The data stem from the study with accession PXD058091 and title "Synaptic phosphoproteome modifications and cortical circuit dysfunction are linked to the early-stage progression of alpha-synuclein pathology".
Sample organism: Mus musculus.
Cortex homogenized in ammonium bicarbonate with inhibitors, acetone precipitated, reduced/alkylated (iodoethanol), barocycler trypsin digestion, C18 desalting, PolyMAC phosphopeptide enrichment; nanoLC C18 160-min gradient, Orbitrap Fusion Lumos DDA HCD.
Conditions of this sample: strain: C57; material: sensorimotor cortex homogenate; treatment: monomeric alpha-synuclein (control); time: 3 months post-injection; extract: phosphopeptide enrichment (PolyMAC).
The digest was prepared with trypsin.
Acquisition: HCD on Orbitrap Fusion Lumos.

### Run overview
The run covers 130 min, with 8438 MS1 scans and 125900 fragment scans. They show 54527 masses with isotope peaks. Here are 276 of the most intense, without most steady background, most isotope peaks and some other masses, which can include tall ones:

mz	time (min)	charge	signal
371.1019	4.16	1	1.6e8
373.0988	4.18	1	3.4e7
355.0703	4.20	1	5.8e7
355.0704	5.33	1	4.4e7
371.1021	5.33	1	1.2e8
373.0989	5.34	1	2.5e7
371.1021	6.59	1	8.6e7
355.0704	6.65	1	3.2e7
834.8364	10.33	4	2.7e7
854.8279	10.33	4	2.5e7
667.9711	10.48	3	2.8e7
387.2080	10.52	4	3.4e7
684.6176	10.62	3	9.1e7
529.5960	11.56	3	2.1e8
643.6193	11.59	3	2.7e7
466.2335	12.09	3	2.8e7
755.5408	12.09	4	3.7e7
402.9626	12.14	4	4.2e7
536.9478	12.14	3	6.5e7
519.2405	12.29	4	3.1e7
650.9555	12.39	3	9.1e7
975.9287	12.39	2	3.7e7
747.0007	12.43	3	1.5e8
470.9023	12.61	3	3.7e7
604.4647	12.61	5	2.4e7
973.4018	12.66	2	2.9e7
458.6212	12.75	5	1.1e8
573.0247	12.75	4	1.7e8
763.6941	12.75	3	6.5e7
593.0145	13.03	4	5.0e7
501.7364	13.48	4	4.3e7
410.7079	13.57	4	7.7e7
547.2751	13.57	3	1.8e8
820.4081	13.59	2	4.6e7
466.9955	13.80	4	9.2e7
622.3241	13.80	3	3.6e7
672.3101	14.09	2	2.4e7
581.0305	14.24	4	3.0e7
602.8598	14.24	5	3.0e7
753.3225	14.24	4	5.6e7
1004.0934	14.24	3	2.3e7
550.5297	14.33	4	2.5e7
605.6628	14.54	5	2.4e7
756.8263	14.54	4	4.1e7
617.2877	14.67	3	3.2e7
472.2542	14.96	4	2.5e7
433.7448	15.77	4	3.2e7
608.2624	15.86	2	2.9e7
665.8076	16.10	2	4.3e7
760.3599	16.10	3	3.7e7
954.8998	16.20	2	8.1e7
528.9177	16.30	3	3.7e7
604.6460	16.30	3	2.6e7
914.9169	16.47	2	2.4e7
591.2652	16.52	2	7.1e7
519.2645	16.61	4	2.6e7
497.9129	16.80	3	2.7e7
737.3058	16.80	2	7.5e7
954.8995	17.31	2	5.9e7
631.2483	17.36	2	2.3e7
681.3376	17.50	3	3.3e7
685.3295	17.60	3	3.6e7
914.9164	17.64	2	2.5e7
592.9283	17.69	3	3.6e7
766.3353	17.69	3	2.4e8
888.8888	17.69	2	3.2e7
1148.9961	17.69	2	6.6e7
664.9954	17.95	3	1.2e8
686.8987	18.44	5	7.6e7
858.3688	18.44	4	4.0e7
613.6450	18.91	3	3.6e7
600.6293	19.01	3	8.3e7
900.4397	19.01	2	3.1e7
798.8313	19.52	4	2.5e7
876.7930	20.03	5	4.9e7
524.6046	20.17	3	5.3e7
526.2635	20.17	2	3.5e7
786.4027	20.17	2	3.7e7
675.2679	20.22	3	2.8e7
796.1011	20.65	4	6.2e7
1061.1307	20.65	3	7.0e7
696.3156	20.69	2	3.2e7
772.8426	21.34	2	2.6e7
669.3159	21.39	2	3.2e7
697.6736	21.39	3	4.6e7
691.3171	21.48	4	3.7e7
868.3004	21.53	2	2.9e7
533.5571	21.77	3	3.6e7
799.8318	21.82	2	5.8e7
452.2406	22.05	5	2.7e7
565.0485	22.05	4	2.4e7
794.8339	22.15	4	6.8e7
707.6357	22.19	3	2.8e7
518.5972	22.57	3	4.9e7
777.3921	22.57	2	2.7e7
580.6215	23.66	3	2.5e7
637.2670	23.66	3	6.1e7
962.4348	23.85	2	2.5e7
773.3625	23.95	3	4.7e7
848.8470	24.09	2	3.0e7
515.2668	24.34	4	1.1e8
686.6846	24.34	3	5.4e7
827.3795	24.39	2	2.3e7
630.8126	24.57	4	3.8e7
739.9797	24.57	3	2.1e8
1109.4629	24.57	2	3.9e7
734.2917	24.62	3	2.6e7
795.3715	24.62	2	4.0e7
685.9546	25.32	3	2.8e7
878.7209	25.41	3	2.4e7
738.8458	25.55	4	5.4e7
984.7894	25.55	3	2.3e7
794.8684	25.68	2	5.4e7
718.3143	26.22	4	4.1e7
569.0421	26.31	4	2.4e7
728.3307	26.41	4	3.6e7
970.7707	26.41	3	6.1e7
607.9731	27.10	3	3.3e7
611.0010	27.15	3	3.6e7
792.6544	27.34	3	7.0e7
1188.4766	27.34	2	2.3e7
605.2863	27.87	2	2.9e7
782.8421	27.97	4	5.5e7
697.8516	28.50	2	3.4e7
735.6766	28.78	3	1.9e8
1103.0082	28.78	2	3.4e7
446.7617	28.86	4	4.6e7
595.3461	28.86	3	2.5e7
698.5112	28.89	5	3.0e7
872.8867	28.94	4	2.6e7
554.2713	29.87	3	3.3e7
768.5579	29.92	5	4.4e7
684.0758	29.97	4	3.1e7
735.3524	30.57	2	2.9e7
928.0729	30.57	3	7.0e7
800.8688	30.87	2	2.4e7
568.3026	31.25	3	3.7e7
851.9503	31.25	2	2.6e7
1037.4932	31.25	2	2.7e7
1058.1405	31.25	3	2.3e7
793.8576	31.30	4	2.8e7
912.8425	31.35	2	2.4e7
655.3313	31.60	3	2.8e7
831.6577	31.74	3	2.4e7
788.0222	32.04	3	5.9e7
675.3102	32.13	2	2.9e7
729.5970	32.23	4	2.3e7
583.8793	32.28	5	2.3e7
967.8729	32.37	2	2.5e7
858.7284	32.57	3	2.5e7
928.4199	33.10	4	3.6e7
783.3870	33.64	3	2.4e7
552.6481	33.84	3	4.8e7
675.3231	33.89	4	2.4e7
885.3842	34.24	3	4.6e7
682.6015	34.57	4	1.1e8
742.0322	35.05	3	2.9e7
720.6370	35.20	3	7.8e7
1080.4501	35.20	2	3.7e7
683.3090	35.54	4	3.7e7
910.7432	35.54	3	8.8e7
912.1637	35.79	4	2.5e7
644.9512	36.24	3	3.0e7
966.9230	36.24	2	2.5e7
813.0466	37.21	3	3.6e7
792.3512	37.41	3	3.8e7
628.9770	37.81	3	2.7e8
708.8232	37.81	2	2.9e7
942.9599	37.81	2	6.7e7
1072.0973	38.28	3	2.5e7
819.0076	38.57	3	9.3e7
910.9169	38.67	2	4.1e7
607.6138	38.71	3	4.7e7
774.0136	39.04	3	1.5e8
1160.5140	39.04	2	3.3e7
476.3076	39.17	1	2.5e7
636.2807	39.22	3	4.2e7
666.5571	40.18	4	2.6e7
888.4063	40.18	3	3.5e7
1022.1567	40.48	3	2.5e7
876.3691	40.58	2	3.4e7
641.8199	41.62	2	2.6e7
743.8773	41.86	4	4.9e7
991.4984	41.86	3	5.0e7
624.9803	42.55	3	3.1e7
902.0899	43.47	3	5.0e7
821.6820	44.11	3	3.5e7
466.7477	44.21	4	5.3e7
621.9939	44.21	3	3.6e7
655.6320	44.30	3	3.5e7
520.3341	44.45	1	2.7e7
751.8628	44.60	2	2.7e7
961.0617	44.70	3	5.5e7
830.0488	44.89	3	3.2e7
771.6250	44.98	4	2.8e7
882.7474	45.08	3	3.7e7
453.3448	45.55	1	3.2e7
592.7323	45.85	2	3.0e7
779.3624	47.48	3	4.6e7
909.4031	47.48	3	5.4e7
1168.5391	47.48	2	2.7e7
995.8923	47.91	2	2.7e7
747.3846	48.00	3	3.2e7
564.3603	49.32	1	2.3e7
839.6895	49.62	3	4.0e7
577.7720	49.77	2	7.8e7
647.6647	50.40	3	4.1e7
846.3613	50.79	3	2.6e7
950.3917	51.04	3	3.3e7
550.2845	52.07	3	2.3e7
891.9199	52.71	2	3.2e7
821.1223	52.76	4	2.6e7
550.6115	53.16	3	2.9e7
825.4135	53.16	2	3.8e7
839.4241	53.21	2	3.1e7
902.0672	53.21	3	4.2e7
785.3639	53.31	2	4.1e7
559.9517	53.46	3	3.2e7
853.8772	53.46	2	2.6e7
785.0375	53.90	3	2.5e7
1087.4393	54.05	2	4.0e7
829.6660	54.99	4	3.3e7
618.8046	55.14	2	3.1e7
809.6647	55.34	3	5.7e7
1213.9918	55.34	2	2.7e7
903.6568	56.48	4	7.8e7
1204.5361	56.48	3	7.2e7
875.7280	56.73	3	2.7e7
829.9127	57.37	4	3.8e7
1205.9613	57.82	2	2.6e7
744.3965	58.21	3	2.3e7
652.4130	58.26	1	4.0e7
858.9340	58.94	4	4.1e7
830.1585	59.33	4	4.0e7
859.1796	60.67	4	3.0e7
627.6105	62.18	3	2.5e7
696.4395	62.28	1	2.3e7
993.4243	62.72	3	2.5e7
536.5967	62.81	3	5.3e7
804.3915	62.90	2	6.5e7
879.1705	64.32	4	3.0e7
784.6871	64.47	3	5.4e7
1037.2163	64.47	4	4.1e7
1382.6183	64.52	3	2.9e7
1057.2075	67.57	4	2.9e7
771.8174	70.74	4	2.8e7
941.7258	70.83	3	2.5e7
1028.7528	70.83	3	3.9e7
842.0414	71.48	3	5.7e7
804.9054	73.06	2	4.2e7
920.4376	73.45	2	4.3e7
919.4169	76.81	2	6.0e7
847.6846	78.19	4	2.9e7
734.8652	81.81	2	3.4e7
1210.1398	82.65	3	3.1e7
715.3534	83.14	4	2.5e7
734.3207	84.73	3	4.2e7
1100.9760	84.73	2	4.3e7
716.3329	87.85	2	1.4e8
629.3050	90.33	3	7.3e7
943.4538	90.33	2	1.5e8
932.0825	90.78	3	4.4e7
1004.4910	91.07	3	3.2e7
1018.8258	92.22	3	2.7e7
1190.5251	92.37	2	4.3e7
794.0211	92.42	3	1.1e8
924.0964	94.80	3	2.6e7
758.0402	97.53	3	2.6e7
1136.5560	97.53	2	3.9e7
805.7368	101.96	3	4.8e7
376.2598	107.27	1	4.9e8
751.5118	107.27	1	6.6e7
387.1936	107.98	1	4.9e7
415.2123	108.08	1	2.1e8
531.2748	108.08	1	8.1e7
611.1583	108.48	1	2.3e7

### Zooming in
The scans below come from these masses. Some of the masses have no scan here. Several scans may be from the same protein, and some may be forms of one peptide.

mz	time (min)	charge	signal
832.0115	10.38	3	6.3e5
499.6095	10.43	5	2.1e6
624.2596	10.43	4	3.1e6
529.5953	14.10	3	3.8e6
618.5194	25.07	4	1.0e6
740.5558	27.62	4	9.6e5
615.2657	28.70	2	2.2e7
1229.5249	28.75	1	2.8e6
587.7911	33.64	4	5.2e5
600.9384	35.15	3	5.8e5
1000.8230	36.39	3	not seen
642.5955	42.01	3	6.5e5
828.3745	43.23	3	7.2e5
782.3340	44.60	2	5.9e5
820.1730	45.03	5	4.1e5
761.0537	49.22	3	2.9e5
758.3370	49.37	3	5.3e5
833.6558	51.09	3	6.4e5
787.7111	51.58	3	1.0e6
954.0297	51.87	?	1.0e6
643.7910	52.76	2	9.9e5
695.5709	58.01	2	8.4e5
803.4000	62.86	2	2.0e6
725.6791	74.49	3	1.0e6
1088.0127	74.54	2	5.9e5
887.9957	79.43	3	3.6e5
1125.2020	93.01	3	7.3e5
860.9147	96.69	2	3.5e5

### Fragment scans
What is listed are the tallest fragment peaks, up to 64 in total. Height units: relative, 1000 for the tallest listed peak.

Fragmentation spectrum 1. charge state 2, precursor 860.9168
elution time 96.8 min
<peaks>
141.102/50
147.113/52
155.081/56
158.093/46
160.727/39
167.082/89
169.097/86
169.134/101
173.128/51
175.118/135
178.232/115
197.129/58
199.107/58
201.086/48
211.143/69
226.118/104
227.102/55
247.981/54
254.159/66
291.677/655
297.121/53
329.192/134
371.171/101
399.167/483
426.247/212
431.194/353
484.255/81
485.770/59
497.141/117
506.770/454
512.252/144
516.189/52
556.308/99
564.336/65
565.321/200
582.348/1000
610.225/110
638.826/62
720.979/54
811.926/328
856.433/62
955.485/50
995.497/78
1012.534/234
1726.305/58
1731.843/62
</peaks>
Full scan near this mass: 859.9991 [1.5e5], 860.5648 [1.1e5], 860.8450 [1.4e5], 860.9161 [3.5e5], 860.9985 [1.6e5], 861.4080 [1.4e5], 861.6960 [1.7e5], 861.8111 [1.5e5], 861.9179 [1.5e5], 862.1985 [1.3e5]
Peaks accounted for:
m/z 175.12: y1 +R
m/z 329.19: y3 +PG
m/z 582.35: y5 +PR
m/z 1012.53: y9
m/z 506.77: y9^2
m/z 556.31: y10^2 +V
m/z 497.14: b4
m/z 610.23: b5 +L
m/z 158.09: y1-NH3
m/z 565.32: y5-NH3
m/z 995.50: y9-NH3
m/z 399.17: b4-H3PO4
m/z 512.25: b5-H3PO4
m/z 811.93: parent-H3PO4^2
m/z 141.10: internal-PA-CO
m/z 155.08: internal-PG
m/z 169.10: internal-PA
m/z 169.13: internal-VP-CO
m/z 197.13: internal-VP
m/z 254.16: internal-PR
m/z 431.19: internal-PAFD
Putative peptide: [-17.0265]-QFS[+79.9663]ALVPAFDPRPGR
Chance of being right: 90%
Other contenders: none in contention

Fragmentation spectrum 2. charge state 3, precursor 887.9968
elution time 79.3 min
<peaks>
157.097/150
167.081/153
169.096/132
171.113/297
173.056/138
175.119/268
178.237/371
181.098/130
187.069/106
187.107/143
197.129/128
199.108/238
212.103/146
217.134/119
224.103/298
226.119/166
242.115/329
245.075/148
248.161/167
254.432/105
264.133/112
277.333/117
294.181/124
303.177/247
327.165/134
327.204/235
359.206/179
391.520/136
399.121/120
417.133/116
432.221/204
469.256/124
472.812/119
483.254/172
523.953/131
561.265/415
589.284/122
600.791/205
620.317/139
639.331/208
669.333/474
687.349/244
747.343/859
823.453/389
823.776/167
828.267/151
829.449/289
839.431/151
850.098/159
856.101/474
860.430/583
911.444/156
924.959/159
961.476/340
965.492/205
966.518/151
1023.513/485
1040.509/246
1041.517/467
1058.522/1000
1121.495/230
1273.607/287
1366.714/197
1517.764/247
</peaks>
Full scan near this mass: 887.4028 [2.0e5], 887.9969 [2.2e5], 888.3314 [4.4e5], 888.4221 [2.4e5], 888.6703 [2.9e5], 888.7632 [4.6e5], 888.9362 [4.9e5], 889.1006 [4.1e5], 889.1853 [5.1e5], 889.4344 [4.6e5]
Peaks accounted for:
m/z 175.12: y1 +R
m/z 303.18: y2 +Q
m/z 432.22: y3 +E
m/z 561.27: y4 +E
m/z 747.34: y5 +W
m/z 860.43: y6 +L
m/z 961.48: y7 +T
m/z 1058.52: y8 +P
m/z 173.06: b2 +GD
m/z 417.13: b4 +ED
m/z 1040.51: y8-H2O
m/z 1041.52: y8-NH3
m/z 399.12: b4-H2O
Putative peptide: GDEDFQS[+79.9663]DSDS[+79.9663]FNPTLWEEQR
Chance of being right: 45%
Other contenders: GDEDFQSDS[+79.9663]DS[+79.9663]FNPTLWEEQR (35%); GDEDFQS[+79.9663]DS[+79.9663]DSFNPTLWEEQR (20%)
These differ only in where the modification sits.

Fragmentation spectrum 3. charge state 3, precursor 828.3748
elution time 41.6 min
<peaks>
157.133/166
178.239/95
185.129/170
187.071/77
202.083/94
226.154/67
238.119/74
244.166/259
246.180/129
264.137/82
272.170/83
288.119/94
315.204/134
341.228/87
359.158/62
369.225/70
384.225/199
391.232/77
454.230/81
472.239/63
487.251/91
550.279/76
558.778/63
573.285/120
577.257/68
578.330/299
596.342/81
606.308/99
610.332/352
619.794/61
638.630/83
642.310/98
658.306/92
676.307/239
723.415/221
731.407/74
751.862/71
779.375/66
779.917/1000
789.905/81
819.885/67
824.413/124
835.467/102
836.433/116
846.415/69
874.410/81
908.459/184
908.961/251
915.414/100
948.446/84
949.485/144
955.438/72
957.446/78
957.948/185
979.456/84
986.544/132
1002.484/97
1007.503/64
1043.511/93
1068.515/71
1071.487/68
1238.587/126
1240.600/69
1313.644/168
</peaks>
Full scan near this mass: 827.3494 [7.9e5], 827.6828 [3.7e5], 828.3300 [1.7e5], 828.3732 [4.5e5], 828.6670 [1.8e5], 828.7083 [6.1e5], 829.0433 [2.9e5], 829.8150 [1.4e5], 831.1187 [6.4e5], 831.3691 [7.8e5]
Peaks accounted for:
m/z 315.20: y3 +PAK
m/z 676.31: y6 +PPS[+79.9663]
m/z 846.42: y8 +GL
m/z 1240.60: y12
m/z 185.13: b2 +LA
m/z 472.24: b5 +TGE
m/z 384.23: y4-H3PO4
m/z 578.33: y6-H3PO4
m/z 658.31: y6-H2O
m/z 835.47: y9-H3PO4
m/z 789.91: y16-H3PO4^2
m/z 957.45: y19-H3PO4^2
m/z 454.23: b5-H2O
m/z 157.13: a2
m/z 288.12: internal-TGE
m/z 359.16: internal-ATGE
Putative peptide: LATGEPAS[+79.9663]PHDSLGHSGLPPS[+79.9663]PAK
Chance of being right: 85%
Other contenders: LATGEPASPHDS[+79.9663]LGHSGLPPS[+79.9663]PAK (5%)
These differ only in where the modification sits.

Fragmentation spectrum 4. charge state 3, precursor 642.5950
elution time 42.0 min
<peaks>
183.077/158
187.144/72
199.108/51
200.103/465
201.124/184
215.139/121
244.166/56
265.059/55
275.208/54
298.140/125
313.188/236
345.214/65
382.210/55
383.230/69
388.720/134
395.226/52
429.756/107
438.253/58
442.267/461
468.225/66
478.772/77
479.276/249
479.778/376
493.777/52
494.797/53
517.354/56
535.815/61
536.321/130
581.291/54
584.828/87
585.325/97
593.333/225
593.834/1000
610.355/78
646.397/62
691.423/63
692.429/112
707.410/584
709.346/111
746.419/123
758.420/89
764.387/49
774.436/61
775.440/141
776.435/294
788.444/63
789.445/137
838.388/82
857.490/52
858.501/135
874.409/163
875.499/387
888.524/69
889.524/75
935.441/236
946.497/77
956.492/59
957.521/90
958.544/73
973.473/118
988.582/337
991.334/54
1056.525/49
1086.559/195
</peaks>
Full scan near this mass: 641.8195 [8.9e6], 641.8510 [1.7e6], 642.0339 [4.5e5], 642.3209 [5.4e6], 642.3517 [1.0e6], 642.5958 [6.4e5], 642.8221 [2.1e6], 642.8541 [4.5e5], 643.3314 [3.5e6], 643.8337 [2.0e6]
Peaks accounted for:
m/z 581.29: y4
m/z 709.35: y5 +Q
m/z 838.39: y6 +E
m/z 935.44: y7 +P
m/z 468.23: y7^2
m/z 991.33: b8
Putative peptide: GQRSM[+15.9949]DGY[+79.9663]PEQFC[+57.0215]VR
Chance of being right: 80%
Other contenders: GQRS[+79.9663]M[+15.9949]DGYPEQFC[+57.0215]VR (10%)
These differ only in where the modification sits.

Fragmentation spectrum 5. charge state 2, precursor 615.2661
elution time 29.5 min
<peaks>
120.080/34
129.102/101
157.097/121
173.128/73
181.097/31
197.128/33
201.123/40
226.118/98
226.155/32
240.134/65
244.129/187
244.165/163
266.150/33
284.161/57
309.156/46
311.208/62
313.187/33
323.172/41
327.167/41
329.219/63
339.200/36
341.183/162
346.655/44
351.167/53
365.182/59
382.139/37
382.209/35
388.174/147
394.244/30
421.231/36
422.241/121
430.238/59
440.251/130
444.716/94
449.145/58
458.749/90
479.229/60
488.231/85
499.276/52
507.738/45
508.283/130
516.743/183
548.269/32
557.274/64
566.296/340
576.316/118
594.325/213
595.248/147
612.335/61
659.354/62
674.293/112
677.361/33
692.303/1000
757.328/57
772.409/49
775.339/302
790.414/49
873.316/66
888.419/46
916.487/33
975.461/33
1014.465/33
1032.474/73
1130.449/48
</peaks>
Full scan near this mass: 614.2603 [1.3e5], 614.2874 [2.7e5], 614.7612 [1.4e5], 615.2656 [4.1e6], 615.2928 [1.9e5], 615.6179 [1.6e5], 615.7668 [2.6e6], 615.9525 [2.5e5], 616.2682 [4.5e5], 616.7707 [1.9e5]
Peaks accounted for:
m/z 244.17: y2 +PK
m/z 595.25: y5 +PSS[+79.9663]
m/z 692.30: y6 +P
m/z 346.66: y6^2
m/z 873.32: y7 +T[+79.9663]
m/z 1130.45: y10 +GSL
m/z 157.10: b2 +VG
m/z 244.13: b3 +S
m/z 226.16: y2-H2O
m/z 313.19: y3-H3PO4
m/z 594.33: y6-H3PO4
m/z 674.29: y6-H2O
m/z 775.34: y7-H3PO4
m/z 388.17: y7-H3PO4^2
m/z 888.42: y8-H3PO4
m/z 444.72: y8-H3PO4^2
m/z 975.46: y9-H3PO4
m/z 488.23: y9-H3PO4^2
m/z 1032.47: y10-H3PO4
m/z 516.74: y10-H3PO4^2
m/z 226.12: b3-H2O
m/z 339.20: b4-H2O
m/z 440.25: b5-H3PO4
m/z 129.10: a2
m/z 173.13: internal-SL-CO
m/z 201.12: internal-SL
m/z 382.14: internal-SLT[+79.9663]
m/z 449.15: internal-PPSS[+79.9663]
Putative peptide: VGSLT[+79.9663]PPSS[+79.9663]PK
Chance of being right: 95%
Other contenders: VGSLT[+79.9663]PPS[+79.9663]SPK (5%)
These differ only in where the modification sits.

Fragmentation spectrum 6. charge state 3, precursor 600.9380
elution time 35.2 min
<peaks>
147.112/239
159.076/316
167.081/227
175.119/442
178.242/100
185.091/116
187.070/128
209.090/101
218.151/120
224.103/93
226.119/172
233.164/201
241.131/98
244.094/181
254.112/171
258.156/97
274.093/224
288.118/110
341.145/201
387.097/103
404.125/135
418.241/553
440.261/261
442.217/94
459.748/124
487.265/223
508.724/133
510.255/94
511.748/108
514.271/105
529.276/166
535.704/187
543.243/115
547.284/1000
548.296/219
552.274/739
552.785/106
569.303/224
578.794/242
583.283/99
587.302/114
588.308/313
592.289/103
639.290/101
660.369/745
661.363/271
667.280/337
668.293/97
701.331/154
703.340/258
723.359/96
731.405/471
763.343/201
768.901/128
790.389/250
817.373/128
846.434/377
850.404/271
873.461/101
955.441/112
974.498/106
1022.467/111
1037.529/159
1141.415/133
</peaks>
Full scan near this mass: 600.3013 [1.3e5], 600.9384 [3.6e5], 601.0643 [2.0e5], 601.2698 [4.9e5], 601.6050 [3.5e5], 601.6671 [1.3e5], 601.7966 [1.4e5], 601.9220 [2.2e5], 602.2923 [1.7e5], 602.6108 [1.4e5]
Peaks accounted for:
m/z 175.12: y1 +R
m/z 418.24: y4 +TAA
m/z 547.28: y5 +E
m/z 660.37: y6 +L
m/z 731.41: y7 +A
m/z 846.43: y8 +D
m/z 974.50: y9 +Q
m/z 258.16: b2 +TR
m/z 667.28: b5 +S[+79.9663]LE
m/z 535.70: b8^2 +C[+57.0215]QD
m/z 529.28: y5-H2O
m/z 241.13: b2-NH3
m/z 440.26: b4-H3PO4
m/z 569.30: b5-H3PO4
m/z 639.29: a5
m/z 404.13: internal-C[+57.0215]QD
Putative peptide: TRS[+79.9663]LEC[+57.0215]QDALETAAR
Chance of being right: 98%
Other contenders: none in contention

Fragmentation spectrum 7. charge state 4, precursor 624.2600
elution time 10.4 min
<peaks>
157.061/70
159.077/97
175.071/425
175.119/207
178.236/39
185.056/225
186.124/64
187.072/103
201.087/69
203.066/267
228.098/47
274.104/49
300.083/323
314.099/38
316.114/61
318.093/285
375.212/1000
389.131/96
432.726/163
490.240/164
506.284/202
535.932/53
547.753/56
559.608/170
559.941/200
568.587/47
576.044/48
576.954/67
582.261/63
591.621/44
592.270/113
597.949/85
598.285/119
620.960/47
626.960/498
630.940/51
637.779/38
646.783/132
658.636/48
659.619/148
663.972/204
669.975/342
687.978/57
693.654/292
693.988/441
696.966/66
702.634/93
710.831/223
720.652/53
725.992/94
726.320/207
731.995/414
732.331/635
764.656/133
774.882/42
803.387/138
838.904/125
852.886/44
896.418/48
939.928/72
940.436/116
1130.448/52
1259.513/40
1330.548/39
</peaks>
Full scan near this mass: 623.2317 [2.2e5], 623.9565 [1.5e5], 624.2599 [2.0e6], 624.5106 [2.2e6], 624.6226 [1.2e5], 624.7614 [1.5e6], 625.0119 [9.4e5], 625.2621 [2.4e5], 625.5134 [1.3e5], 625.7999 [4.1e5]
Peaks accounted for:
m/z 175.12: y1 +R
m/z 506.28: y4 +PPH
m/z 375.21: y6^2 +SR
m/z 432.73: y7^2 +D
m/z 490.24: y8^2 +D
m/z 547.75: y9^2 +D
m/z 568.59: y14^3
m/z 592.27: y15^3 +A
m/z 659.62: y17^3 +SD
m/z 702.63: y18^3 +E
m/z 726.32: y19^3 +A
m/z 764.66: y20^3 +D
m/z 203.07: b2 +DS
m/z 318.09: b3 +D
m/z 389.13: b4 +A
m/z 582.26: y10-H3PO4^2
m/z 646.78: y11-H3PO4^2
m/z 710.83: y12-H3PO4^2
m/z 774.88: y13-H3PO4^2
m/z 803.39: y14-H3PO4^2
m/z 838.90: y15-H3PO4^2
m/z 896.42: y16-H3PO4^2
m/z 185.06: b2-H2O
m/z 300.08: b3-H2O
m/z 175.07: a2
m/z 159.08: internal-DA-CO
m/z 186.12: internal-GK
m/z 187.07: internal-DA
m/z 201.09: internal-AE
m/z 274.10: internal-SDA
m/z 316.11: internal-DAE
Putative peptide: DSDAESDAGKKES[+79.9663]DDDSRPPHR
Chance of being right: 99%
Other contenders: none in contention

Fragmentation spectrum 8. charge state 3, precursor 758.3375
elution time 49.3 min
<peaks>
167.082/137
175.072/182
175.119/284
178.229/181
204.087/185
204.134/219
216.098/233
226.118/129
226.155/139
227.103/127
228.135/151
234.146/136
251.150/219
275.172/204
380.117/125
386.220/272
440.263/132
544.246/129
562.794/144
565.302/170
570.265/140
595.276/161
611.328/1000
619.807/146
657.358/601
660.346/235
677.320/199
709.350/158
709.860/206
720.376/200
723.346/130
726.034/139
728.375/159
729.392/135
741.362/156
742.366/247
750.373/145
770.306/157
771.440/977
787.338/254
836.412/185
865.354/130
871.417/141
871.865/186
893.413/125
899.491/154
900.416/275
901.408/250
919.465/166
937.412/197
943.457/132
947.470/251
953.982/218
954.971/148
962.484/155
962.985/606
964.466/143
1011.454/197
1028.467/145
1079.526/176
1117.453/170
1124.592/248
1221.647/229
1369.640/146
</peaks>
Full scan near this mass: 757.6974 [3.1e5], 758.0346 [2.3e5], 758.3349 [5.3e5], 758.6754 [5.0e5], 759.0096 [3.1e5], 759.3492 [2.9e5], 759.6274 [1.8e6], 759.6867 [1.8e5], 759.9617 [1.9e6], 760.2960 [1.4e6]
Peaks accounted for:
m/z 234.15: y2 +SK
m/z 544.25: y4 +M[+15.9949]Y
m/z 787.34: y6 +QD
m/z 900.42: y7 +L
m/z 1028.47: y8 +Q
m/z 1369.64: y11 +NVQ
m/z 175.07: b2 +SS
m/z 1117.45: b10
m/z 595.28: y5-CH4SO
m/z 770.31: y6-NH3
m/z 836.41: y7-CH4SO
m/z 1011.45: y8-NH3
m/z 570.27: y9-NH3^2
Putative peptide: SSSS[+79.9663]PQHLNVQQLQDM[+15.9949]YSK
Chance of being right: 70%
Other contenders: SSS[+79.9663]SPQHLNVQQLQDM[+15.9949]YSK (15%); anything else (15%)
These differ only in where the modification sits.

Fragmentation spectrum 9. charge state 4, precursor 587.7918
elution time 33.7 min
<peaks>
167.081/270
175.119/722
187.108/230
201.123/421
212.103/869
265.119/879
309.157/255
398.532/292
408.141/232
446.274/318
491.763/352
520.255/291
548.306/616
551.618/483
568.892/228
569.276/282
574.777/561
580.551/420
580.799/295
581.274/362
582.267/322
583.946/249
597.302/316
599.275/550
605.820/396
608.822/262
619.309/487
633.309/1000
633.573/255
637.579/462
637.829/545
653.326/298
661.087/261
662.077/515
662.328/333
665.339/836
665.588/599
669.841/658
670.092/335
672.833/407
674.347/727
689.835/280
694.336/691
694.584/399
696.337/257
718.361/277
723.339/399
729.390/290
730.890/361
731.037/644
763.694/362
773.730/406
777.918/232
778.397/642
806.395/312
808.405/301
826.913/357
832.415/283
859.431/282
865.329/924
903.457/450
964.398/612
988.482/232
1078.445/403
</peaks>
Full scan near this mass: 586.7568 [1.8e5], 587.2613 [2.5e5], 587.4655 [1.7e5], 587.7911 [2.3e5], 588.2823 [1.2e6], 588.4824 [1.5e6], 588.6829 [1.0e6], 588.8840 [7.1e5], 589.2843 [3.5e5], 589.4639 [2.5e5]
Peaks accounted for:
m/z 574.78: y10^2
m/z 672.83: y12^2 +PV
m/z 778.40: y14^2 +PN
m/z 826.91: y15^2 +P
m/z 551.62: y15^3
m/z 599.28: b6
m/z 696.34: b7 +P
m/z 729.39: y14-H3PO4^2
m/z 777.92: y15-H3PO4^2
m/z 581.27: b6-H2O
Putative peptide: QGQDVAPPPNPVPQRTS[+79.9663]PTGPK
Chance of being right: 40%
Other contenders: QGQDVAPPPNPVPQRTSPT[+79.9663]GPK (10%); QGQDVAPPPNPVPQRT[+79.9663]SPTGPK (10%); anything else (40%)
These differ only in where the modification sits.

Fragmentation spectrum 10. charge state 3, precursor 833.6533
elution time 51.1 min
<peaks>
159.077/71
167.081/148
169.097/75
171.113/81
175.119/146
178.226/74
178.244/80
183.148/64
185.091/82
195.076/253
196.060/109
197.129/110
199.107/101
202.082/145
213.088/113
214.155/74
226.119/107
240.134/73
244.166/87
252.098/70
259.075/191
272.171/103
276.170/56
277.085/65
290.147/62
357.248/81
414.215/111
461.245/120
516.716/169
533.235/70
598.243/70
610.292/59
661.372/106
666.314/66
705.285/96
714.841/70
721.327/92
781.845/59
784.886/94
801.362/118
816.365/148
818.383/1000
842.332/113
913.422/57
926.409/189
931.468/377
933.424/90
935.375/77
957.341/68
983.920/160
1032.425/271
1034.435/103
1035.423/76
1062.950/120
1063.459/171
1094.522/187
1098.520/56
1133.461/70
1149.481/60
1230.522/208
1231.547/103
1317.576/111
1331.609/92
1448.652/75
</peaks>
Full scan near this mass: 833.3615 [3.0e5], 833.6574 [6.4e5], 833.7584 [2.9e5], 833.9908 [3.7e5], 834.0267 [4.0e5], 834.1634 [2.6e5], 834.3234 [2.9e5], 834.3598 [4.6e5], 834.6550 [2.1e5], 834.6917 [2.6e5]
Peaks accounted for:
m/z 175.12: y1 +R
m/z 276.17: y2 +T
m/z 461.25: y4 +GQ
m/z 721.33: y6 +ME
m/z 818.38: y7 +P
m/z 931.47: y8 +L
m/z 1094.52: y9 +Y
m/z 781.85: y13^2
m/z 277.09: b2 +EM[+15.9949]
m/z 801.36: y7-NH3
m/z 816.37: y14-H3PO4^2
m/z 926.41: y16-H3PO4^2
m/z 983.92: y17-H3PO4^2
m/z 1034.44: y18-H3PO4^2
m/z 1062.95: y19-H3PO4^2
m/z 213.09: b2-CH4SO
m/z 259.08: b2-H2O
m/z 414.22: internal-HYL
m/z 1063.46: y19-H3PO4^2 iso1
Putative peptide: EM[+15.9949]GTDGYS[+79.9663]DSEHYLPMEGQTR
Chance of being right: 90%
Other contenders: EM[+15.9949]GTDGYSDS[+79.9663]EHYLPMEGQTR (10%)
These differ only in where the modification sits.

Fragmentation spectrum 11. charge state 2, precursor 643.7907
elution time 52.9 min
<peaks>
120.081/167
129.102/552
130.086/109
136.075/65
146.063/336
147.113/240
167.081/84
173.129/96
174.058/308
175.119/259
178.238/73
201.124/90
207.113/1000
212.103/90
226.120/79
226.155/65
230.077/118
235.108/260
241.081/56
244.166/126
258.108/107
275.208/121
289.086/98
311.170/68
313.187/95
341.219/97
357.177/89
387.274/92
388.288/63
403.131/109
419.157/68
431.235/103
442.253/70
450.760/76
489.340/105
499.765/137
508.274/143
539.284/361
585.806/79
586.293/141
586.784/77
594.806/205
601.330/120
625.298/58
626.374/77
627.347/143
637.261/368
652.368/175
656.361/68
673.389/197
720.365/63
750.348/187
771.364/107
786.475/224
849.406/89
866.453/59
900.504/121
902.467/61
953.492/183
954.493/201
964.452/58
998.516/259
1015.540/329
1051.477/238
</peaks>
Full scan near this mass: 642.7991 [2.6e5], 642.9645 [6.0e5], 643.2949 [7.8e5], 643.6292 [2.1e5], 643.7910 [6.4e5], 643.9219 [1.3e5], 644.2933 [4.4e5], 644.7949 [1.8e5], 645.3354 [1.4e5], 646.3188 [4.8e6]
Peaks accounted for:
m/z 147.11: y1 +K
m/z 275.21: y2 +K
m/z 388.29: y3 +L
m/z 489.34: y4 +T
m/z 771.36: y6 +S[+79.9663]D
m/z 174.06: b1 +[+42.0106]-M
m/z 289.09: b2 +D
m/z 403.13: b3 +N
m/z 129.10: y1-H2O
m/z 130.09: y1-NH3
m/z 673.39: y6-H3PO4
m/z 786.48: y7-H3PO4
m/z 450.76: y8-H3PO4^2
m/z 1015.54: y9-H3PO4
m/z 508.27: y9-H3PO4^2
m/z 146.06: a1
m/z 594.81: parent-H3PO4^2
Putative peptide: [+42.0106]-MDNLS[+79.9663]DTLKK
Chance of being right: 95%
Other contenders: none in contention

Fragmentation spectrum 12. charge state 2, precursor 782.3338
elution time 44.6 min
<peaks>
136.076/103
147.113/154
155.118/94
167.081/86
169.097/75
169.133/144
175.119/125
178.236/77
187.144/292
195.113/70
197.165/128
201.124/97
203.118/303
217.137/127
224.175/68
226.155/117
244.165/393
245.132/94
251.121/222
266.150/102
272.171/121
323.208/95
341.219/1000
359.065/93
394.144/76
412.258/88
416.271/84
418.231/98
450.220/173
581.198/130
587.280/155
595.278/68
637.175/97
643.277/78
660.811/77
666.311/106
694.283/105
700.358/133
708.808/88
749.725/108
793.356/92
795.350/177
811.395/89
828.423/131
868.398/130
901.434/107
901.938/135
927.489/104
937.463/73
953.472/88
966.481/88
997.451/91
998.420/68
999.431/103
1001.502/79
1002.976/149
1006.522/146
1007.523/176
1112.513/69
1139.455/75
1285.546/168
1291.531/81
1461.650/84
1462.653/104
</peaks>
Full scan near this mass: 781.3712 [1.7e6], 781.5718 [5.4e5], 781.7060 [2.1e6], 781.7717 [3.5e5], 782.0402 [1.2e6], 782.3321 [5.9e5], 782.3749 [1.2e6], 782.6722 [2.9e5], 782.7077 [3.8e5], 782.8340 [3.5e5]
Peaks accounted for:
m/z 147.11: y1 +K
m/z 450.22: y4 +STD
m/z 587.28: y5 +H
m/z 700.36: y6 +L
m/z 828.42: y7 +Q
m/z 927.49: y8 +V
m/z 1285.55: y10 +DY[+79.9663]
m/z 643.28: y10^2
m/z 394.14: b3 +FMD
m/z 637.18: b4 +Y[+79.9663]
m/z 811.40: y7-NH3
m/z 251.12: a2
m/z 341.22: internal-VQL
m/z 136.08: imm(Y)
Putative peptide: FMDY[+79.9663]VQLHSTDK
Chance of being right: 99%
Other contenders: none in contention

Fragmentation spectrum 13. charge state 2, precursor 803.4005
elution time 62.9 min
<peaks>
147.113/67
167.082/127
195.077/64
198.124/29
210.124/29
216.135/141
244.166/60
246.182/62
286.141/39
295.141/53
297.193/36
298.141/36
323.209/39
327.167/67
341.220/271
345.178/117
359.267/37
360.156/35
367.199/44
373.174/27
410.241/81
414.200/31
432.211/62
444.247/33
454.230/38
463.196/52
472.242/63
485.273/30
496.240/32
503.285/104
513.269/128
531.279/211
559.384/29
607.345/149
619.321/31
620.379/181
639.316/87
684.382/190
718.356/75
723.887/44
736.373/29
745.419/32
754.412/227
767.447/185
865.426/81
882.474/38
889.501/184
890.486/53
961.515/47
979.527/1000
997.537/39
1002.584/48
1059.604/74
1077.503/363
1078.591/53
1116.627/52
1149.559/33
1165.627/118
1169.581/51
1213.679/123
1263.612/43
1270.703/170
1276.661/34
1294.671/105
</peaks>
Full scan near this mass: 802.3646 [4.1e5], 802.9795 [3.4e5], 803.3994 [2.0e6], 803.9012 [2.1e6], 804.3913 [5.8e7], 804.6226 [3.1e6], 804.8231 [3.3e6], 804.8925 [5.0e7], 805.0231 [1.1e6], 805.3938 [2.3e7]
Peaks accounted for:
m/z 147.11: y1 +K
m/z 246.18: y2 +V
m/z 359.27: y3 +L
m/z 559.38: y5 +SL
m/z 889.50: y9
m/z 1002.58: y10 +L
m/z 1059.60: y11 +G
m/z 1116.63: y12 +G
m/z 1213.68: y13 +P
m/z 607.35: y13^2
m/z 1270.70: y14 +G
m/z 684.38: y15^2 +P
m/z 295.14: b4-H3PO4
m/z 619.32: b8-H3PO4
m/z 1149.56: b14-H3PO4
m/z 754.41: parent-H3PO4^2
Putative peptide: AS[+79.9663]PGPGGLSGGESLLVK
Chance of being right: 99%
Other contenders: none in contention

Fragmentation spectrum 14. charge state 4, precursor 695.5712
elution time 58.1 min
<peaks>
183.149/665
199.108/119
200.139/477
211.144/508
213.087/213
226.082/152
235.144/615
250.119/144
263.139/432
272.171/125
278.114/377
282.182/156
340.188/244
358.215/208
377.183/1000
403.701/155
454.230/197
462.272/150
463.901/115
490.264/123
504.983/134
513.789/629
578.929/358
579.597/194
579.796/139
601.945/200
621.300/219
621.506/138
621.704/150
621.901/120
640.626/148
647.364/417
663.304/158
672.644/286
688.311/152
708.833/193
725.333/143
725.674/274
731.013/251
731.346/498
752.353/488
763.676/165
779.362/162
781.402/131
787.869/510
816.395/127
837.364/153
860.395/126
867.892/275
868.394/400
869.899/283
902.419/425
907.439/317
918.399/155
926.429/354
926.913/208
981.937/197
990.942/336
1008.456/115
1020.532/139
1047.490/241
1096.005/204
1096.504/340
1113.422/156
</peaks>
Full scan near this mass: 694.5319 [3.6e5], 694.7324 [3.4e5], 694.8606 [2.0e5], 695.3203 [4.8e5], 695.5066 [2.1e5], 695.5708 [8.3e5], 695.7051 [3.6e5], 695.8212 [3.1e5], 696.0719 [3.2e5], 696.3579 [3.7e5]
Peaks accounted for:
m/z 781.40: y6
m/z 918.40: y16^2
m/z 763.68: y20^3
m/z 263.14: b2 +VY
m/z 377.18: b3 +N
m/z 490.26: b4 +I
m/z 907.44: y8-H3PO4
m/z 454.23: y8-H3PO4^2
m/z 1020.53: y9-H3PO4
m/z 708.83: y13-H3PO4^2
m/z 752.35: y14-H3PO4^2
m/z 787.87: y15-H3PO4^2
m/z 926.43: y17-H3PO4^2
m/z 1047.49: y19-H3PO4^2
m/z 1096.01: y20-H3PO4^2
m/z 990.94: b18-NH3^2
m/z 235.14: a2
m/z 462.27: a4
m/z 340.19: internal-PLE
m/z 1096.50: y20-H3PO4^2 iso1
Putative peptide: VYNIPLENYASGSDHLGS[+79.9663]HERPDK picked at isotope +1
Chance of being right: 85%
Other contenders: VYNIPLENYASGS[+79.9663]DHLGSHERPDK picked at isotope +1 (10%)
These differ only in where the modification sits.

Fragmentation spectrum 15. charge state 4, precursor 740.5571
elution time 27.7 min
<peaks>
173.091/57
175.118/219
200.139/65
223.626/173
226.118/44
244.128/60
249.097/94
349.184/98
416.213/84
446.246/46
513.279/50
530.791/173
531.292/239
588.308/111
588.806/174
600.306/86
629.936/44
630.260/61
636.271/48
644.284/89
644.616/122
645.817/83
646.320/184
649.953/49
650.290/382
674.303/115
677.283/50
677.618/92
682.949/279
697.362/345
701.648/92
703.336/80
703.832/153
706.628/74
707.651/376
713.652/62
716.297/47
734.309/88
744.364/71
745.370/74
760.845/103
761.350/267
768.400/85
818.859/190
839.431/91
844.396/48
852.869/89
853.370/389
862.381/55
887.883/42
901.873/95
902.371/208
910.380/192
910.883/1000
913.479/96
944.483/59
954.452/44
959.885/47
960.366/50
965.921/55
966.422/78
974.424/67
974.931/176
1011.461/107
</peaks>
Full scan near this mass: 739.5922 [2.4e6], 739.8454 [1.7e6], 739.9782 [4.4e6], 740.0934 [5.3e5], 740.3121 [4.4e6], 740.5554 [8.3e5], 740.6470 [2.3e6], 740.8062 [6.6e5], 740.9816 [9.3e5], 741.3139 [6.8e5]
Peaks accounted for:
m/z 175.12: y1 +R
m/z 513.28: y5
m/z 600.31: y6 +S
m/z 697.36: y7 +P
m/z 349.18: y7^2
m/z 768.40: y8 +A
m/z 839.43: y9 +A
m/z 954.45: y10 +D
m/z 650.29: b6
m/z 249.10: b2-NH3
Putative peptide: QHTGPEEADRPPSMS[+79.9663]S[+79.9663]HDAAPSGPPSR picked at isotope +1
Chance of being right: 25%
Other contenders: QHTGPEEADRPPS[+79.9663]MS[+79.9663]SHDAAPSGPPSR picked at isotope +1 (15%); QHTGPEEADRPPS[+79.9663]MSS[+79.9663]HDAAPSGPPSR picked at isotope +1 (15%); QHT[+79.9663]GPEEADRPPSMS[+79.9663]SHDAAPSGPPSR picked at isotope +1 (10%); anything else (35%)
These differ only in where the modification sits.

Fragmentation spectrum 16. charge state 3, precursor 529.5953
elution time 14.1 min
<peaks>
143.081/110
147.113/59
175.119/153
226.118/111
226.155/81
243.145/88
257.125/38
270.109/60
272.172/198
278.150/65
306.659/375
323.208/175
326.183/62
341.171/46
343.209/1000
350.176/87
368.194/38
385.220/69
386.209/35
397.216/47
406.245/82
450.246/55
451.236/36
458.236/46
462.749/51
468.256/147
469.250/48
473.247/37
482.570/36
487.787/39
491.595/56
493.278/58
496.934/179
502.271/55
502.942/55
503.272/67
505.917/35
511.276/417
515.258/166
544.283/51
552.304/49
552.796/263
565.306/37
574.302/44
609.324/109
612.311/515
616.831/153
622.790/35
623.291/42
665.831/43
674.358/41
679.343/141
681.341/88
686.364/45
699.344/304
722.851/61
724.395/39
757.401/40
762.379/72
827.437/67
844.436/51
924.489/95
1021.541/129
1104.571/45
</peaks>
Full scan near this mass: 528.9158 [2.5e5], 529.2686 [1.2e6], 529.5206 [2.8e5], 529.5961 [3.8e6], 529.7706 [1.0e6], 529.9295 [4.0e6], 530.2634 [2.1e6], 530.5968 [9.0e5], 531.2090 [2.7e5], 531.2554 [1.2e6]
Peaks accounted for:
m/z 175.12: y1 +R
m/z 343.21: y3 +PA
m/z 458.24: y4 +D
m/z 515.26: y5 +G
m/z 612.31: y6 +P
m/z 306.66: y6^2
m/z 699.34: y7 +S
m/z 350.18: y7^2
m/z 827.44: y8 +K
m/z 924.49: y9 +P
m/z 462.75: y9^2
m/z 1021.54: y10 +P
m/z 511.28: y10^2
m/z 665.83: y12^2 +KT[+79.9663]
m/z 722.85: y13^2 +N
m/z 505.92: y14^3 +A
m/z 143.08: b2 +AA
m/z 257.13: b3 +N
m/z 385.22: b4 +K
m/z 622.79: b12^2
m/z 326.18: y3-NH3
m/z 341.17: y7-H2O^2
m/z 502.27: y10-H2O^2
m/z 1104.57: y11-H3PO4
m/z 552.80: y11-H3PO4^2
m/z 368.19: b4-NH3
m/z 468.26: b5-H3PO4
m/z 565.31: b6-H3PO4
m/z 496.93: parent-H3PO4^3
m/z 226.16: internal-PK
m/z 243.15: internal-NK
m/z 270.11: internal-PGD
m/z 323.21: internal-PPK
m/z 623.29: b12^2 iso1
Putative peptide: AANKT[+79.9663]PPKSPGDPAR
Chance of being right: 99%
Other contenders: none in contention

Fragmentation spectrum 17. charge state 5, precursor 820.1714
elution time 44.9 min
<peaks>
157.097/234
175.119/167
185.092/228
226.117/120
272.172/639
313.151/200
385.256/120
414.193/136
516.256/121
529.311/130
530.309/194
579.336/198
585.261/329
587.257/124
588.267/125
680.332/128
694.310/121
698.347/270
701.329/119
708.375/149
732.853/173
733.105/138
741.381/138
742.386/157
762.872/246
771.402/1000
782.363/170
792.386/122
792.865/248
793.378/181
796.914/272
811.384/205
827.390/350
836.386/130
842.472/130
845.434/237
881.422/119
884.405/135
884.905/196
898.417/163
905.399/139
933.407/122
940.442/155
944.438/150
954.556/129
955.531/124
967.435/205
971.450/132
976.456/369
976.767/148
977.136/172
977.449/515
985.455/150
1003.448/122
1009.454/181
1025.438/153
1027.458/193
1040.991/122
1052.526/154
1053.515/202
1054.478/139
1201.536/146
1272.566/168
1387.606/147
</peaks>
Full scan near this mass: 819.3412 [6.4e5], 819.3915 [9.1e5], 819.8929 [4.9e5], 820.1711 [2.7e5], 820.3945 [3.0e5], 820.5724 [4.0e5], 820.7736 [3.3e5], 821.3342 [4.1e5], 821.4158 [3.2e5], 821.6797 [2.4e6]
Peaks accounted for:
m/z 175.12: y1 +R
m/z 272.17: y2 +P
m/z 385.26: y3 +I
m/z 579.34: y5 +GH
m/z 708.38: y6 +E
m/z 845.43: y7 +H
m/z 1025.44: y19^2
m/z 976.77: y27^3
m/z 185.09: b2 +SP
m/z 313.15: b4 +GA
m/z 585.26: b7 +SGQ
m/z 698.35: b8 +L
m/z 827.39: b9 +E
m/z 898.42: b10 +A
m/z 985.46: b11 +S
m/z 1201.54: y11-H3PO4
m/z 1272.57: y12-H3PO4
m/z 1387.61: y13-H3PO4
m/z 694.31: y13-H3PO4^2
m/z 884.41: y17-H3PO4^2
m/z 976.46: y19-H3PO4^2
m/z 680.33: b8-H2O
m/z 1054.48: b12-H2O
m/z 157.10: a2
m/z 226.12: internal-PGA
m/z 884.91: y17-H3PO4^2 iso1
Putative peptide: SPGASGQLEASSPSQGSVEYKPSPSPVDAGDS[+79.9663]DHEGHIPR
Chance of being right: 85%
Other contenders: anything else (15%)

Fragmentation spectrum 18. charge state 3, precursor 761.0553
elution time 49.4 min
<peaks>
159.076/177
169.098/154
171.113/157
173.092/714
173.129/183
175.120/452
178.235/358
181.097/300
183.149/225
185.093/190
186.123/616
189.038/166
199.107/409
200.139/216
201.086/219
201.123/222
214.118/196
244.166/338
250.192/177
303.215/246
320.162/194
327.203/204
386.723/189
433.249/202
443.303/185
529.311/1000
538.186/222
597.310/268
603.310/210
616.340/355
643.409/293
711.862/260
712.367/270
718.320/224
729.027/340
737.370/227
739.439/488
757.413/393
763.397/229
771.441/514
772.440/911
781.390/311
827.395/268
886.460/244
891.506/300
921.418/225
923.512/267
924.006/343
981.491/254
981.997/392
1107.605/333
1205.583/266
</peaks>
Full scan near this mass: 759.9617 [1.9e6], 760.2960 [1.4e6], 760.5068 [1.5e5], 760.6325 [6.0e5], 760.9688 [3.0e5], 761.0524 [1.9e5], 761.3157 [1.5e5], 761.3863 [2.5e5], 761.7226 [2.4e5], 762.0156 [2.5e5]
Peaks accounted for:
m/z 303.22: y2 +RK
m/z 529.31: y4 +PE
m/z 739.44: y6 +PL
m/z 1205.58: y10
m/z 603.31: y10^2
m/z 981.49: y17^2
m/z 173.09: b2 +TA
m/z 320.16: b3 +F
m/z 1107.61: y10-H3PO4
m/z 982.00: y17^2 iso1
Putative peptide: TAFPSKLETTPTTS[+79.9663]PLPERK
Chance of being right: 75%
Other contenders: TAFPSKLETTPTT[+79.9663]SPLPERK (5%); anything else (20%)
These differ only in where the modification sits.

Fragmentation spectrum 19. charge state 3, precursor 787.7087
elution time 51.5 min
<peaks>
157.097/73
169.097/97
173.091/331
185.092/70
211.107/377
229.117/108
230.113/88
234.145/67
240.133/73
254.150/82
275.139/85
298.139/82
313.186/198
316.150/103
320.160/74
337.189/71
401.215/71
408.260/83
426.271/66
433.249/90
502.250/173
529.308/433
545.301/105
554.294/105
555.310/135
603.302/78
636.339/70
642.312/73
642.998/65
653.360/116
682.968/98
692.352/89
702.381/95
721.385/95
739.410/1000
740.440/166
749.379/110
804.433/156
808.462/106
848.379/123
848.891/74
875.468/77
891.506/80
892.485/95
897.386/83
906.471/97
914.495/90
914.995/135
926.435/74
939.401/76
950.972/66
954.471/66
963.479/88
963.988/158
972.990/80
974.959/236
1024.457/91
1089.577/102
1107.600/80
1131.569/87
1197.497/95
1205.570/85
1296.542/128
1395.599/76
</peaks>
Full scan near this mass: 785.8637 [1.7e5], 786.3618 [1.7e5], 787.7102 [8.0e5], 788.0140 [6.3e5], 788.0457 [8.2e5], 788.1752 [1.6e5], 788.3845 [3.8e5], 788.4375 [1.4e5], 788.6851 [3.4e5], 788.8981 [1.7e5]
Peaks accounted for:
m/z 529.31: y4
m/z 603.30: y10^2
m/z 173.09: b2 +TA
m/z 320.16: b3 +F
m/z 313.19: y5-NH3^2
m/z 808.46: y7-H3PO4
Putative peptide: TAFPSKLETT[+79.9663]PTTS[+79.9663]PLPERK
Chance of being right: 65%
Other contenders: TAFPSKLET[+79.9663]TPTTS[+79.9663]PLPERK (10%); TAFPS[+79.9663]KLETTPTTS[+79.9663]PLPERK (10%); anything else (15%)
These differ only in where the modification sits.

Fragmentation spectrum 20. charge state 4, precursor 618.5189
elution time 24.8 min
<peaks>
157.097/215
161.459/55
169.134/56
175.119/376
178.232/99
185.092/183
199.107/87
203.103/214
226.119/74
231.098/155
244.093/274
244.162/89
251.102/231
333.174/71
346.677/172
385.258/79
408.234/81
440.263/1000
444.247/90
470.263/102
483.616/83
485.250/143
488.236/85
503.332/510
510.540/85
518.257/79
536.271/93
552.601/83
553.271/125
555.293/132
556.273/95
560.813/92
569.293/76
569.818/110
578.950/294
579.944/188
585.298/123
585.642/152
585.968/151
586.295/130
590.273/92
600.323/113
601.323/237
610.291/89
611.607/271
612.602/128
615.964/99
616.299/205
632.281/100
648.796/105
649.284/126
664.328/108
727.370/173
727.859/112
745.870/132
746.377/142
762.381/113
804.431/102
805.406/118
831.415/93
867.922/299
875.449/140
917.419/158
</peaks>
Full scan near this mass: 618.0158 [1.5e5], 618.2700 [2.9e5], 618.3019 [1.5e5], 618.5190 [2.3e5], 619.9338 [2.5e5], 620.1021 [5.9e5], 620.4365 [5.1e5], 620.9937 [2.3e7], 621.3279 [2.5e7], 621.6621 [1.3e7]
Peaks accounted for:
m/z 175.12: y1 +R
m/z 440.26: y4 +PAP
m/z 555.29: y5 +D
m/z 346.68: y6^2 +H
m/z 536.27: y11^2
m/z 727.37: y14^2 +PRE
m/z 485.25: y14^3
m/z 611.61: y17^3 +PDS[+79.9663]
m/z 244.09: b3 +GAD
m/z 867.92: y17-H3PO4^2
Putative peptide: GADYTEPDS[+79.9663]PREPPGGAHDPAPR picked at isotope +2
Chance of being right: 85%
Other contenders: anything else (15%)

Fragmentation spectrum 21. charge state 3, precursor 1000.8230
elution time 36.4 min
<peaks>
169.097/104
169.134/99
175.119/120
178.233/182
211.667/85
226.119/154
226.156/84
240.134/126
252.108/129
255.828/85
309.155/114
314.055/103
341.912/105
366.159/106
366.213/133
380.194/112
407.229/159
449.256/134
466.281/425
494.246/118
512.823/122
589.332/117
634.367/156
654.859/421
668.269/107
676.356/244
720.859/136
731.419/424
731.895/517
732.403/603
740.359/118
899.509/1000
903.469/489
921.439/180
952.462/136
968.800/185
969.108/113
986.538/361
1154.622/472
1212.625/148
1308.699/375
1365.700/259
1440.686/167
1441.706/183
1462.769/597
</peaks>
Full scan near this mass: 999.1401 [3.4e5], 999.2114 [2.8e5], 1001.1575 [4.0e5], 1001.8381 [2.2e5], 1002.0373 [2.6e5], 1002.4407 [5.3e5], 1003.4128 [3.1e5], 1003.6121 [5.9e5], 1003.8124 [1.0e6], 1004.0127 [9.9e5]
Peaks accounted for:
m/z 175.12: y1 +R
m/z 466.28: y4 +PPP
m/z 634.37: y6 +PA
m/z 731.42: y7 +P
m/z 366.21: y7^2
m/z 899.51: y9 +PA
m/z 986.54: y10 +S
m/z 1154.62: y12 +PA
m/z 1308.70: y14 +PG
m/z 654.86: y14^2
m/z 1462.77: y16 +PG
m/z 731.90: y16^2
m/z 252.11: b3 +GGH
m/z 494.25: b5 +NK
m/z 449.26: y4-NH3
m/z 676.36: b7-H3PO4
m/z 1440.69: b17-H3PO4
m/z 720.86: b17-H3PO4^2
m/z 169.10: internal-PA
m/z 226.12: internal-GPA
m/z 309.16: internal-PGPG
m/z 732.40: y16^2 iso1
Putative peptide: GGHNKIS[+79.9663]PSGPGGSGPAPGPGPASPAPPAPPPR
Chance of being right: 70%
Other contenders: GGHNKISPSGPGGS[+79.9663]GPAPGPGPASPAPPAPPPR (10%); GGHNKISPS[+79.9663]GPGGSGPAPGPGPASPAPPAPPPR (10%)
These differ only in where the modification sits.

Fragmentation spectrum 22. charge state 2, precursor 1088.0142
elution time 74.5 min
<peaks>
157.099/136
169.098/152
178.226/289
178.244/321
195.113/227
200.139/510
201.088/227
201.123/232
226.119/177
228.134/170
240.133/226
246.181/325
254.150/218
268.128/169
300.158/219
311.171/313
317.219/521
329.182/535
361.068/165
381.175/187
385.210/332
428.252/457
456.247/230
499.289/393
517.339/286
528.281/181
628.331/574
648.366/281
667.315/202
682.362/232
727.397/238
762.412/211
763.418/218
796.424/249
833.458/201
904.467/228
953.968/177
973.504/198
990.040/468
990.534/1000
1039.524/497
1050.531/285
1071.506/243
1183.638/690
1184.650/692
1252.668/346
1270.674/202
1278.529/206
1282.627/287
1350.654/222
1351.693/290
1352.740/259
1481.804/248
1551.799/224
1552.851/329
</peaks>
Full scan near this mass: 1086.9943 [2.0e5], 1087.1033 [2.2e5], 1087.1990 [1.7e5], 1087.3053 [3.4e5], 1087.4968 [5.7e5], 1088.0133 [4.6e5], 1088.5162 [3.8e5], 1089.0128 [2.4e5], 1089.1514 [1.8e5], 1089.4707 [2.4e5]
Peaks accounted for:
m/z 246.18: y2 +VK
m/z 317.22: y3 +A
m/z 517.34: y5 +SI
m/z 648.37: y6 +M
m/z 762.41: y7 +N
m/z 833.46: y8 +A
m/z 1071.51: y10 +S[+79.9663]A
m/z 200.14: b2 +AK
m/z 329.18: b3 +E
m/z 428.25: b4 +V
m/z 499.29: b5 +A
m/z 628.33: b6 +E
m/z 727.40: b7 +V
m/z 973.50: y10-H3PO4
m/z 1183.64: y12-H3PO4
m/z 1350.65: y13-H3PO4
m/z 311.17: b3-H2O
m/z 796.42: b8-H3PO4
m/z 300.16: internal-EVA
m/z 1184.65: y12-H3PO4 iso1
Putative peptide: AKEVAEVS[+79.9663]PLS[+79.9663]AANMSIAVK
Chance of being right: 99%
Other contenders: none in contention

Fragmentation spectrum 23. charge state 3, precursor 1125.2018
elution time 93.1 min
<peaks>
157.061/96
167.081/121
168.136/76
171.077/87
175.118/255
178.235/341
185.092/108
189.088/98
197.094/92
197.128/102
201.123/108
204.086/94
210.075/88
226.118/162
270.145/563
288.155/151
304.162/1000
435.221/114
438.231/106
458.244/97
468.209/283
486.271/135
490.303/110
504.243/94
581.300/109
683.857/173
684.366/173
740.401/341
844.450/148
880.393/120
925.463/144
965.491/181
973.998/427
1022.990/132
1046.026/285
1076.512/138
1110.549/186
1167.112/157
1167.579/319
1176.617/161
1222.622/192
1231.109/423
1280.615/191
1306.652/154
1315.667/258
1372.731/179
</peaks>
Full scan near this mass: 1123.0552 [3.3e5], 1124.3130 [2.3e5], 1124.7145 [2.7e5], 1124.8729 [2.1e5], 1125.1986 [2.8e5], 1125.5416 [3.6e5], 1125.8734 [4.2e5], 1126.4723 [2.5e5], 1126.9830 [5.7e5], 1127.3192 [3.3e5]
Peaks accounted for:
m/z 175.12: y1 +R
m/z 304.16: y2 +E
m/z 1280.62: y10
m/z 1022.99: y18^2
m/z 189.09: b2 +ST
m/z 288.16: b3 +V
m/z 435.22: b4 +F
m/z 683.86: y12-H3PO4^2
m/z 740.40: y13-H3PO4^2
m/z 925.46: y17-H3PO4^2
m/z 974.00: y18-H3PO4^2
m/z 1046.03: y20-H3PO4^2
m/z 1110.55: y21-H3PO4^2
m/z 1167.11: y22-H3PO4^2
m/z 1231.11: y24-H3PO4^2
m/z 171.08: b2-H2O
m/z 270.15: b3-H2O
m/z 844.45: b9-H3PO4
m/z 167.08: internal-SP-H2O
m/z 185.09: internal-SP
m/z 201.12: internal-TV
m/z 226.12: internal-QP
m/z 468.21: internal-PPSAD
Putative peptide: STVFLS[+79.9663]VGAIEGSPPSADLPSLQPSRS[+79.9663]IDER picked at isotope +1
Chance of being right: 35%
Other contenders: STVFLS[+79.9663]VGAIEGSPPSADLPS[+79.9663]LQPSRSIDER picked at isotope +1 (30%); STVFLS[+79.9663]VGAIEGSPPSADLPSLQPS[+79.9663]RSIDER picked at isotope +1 (25%)
These differ only in where the modification sits.

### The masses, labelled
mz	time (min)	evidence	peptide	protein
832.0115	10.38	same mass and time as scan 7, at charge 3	DSDAESDAGKKES[+79.9663]DDDSRPPHR	Mtcl3
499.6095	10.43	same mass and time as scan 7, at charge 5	DSDAESDAGKKES[+79.9663]DDDSRPPHR	Mtcl3
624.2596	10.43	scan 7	DSDAESDAGKKES[+79.9663]DDDSRPPHR	Mtcl3
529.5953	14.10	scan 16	AANKT[+79.9663]PPKSPGDPAR	Tppp
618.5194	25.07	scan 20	GADYTEPDS[+79.9663]PREPPGGAHDPAPR picked at isotope +2	Cacna1a
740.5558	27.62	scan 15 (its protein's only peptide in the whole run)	QHTGPEEADRPPSMS[+79.9663]S[+79.9663]HDAAPSGPPSR picked at isotope +1 (only a guess)	Rgs19, if the peptide is right (rests on one peptide)
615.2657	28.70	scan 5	VGSLT[+79.9663]PPSS[+79.9663]PK (site uncertain)	Aak1
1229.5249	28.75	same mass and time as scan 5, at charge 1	VGSLT[+79.9663]PPSS[+79.9663]PK (site uncertain)	Aak1
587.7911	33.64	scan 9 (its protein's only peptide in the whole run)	QGQDVAPPPNPVPQRTS[+79.9663]PTGPK (only a guess)	Mapre3, if the peptide is right (rests on one peptide)
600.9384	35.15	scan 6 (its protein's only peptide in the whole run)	TRS[+79.9663]LEC[+57.0215]QDALETAAR	Abcc5 (rests on one peptide)
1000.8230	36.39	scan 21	GGHNKIS[+79.9663]PSGPGGSGPAPGPGPASPAPPAPPPR (site uncertain)	Shank3
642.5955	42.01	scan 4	GQRSM[+15.9949]DGY[+79.9663]PEQFC[+57.0215]VR (site uncertain)	Lrrc7
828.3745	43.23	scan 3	LATGEPAS[+79.9663]PHDSLGHSGLPPS[+79.9663]PAK (site uncertain)	Cacna1a
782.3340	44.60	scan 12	FMDY[+79.9663]VQLHSTDK	Shank3
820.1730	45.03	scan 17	SPGASGQLEASSPSQGSVEYKPSPSPVDAGDS[+79.9663]DHEGHIPR	Kndc1
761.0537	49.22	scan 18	TAFPSKLETTPTTS[+79.9663]PLPERK (site uncertain)	Lrrc7
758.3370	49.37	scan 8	SSSS[+79.9663]PQHLNVQQLQDM[+15.9949]YSK (site uncertain)	Kcnb1
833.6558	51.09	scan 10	EM[+15.9949]GTDGYS[+79.9663]DSEHYLPMEGQTR (site uncertain)	Cacna1a
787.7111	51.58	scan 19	TAFPSKLETT[+79.9663]PTTS[+79.9663]PLPERK (site uncertain)	Lrrc7
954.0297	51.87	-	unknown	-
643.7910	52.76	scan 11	[+42.0106]-MDNLS[+79.9663]DTLKK	Rap1gds1
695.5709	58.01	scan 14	VYNIPLENYASGSDHLGS[+79.9663]HERPDK picked at isotope +1 (site uncertain)	Lrrc7
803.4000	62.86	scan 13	AS[+79.9663]PGPGGLSGGESLLVK	Strn4
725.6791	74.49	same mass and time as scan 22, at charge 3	AKEVAEVS[+79.9663]PLS[+79.9663]AANMSIAVK	Cacna1a
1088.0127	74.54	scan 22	AKEVAEVS[+79.9663]PLS[+79.9663]AANMSIAVK	Cacna1a
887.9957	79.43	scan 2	GDEDFQS[+79.9663]DSDS[+79.9663]FNPTLWEEQR (site uncertain)	Lrrc7
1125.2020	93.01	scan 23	STVFLS[+79.9663]VGAIEGSPPSADLPSLQPSRS[+79.9663]IDER picked at isotope +1 (site uncertain)	Shank3
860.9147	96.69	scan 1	[-17.0265]-QFS[+79.9663]ALVPAFDPRPGR	Hectd1

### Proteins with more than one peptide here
- Scans 2, 4, 14, 18 and 19: 4 peptides of Leucine-rich repeat-containing protein 7 (Lrrc7, Q80TE7). These scans cover residues 433-453, 856-875, 960-983 and 1389-1403 of its 1490 residues.
- Scans 3, 10, 20 and 22: 4 peptides of Voltage-dependent P/Q-type calcium channel subunit alpha-1A (Cacna1a, P97445). These scans cover residues 745-764, 1031-1054, 2021-2041 and 2295-2317 of its 2368 residues.
- Scans 12, 21 and 23: 3 peptides of SH3 and multiple ankyrin repeat domains protein 3 (Shank3, Q4ACU6). These scans cover residues 119-130, 428-460 and 1027-1057 of its 1730 residues.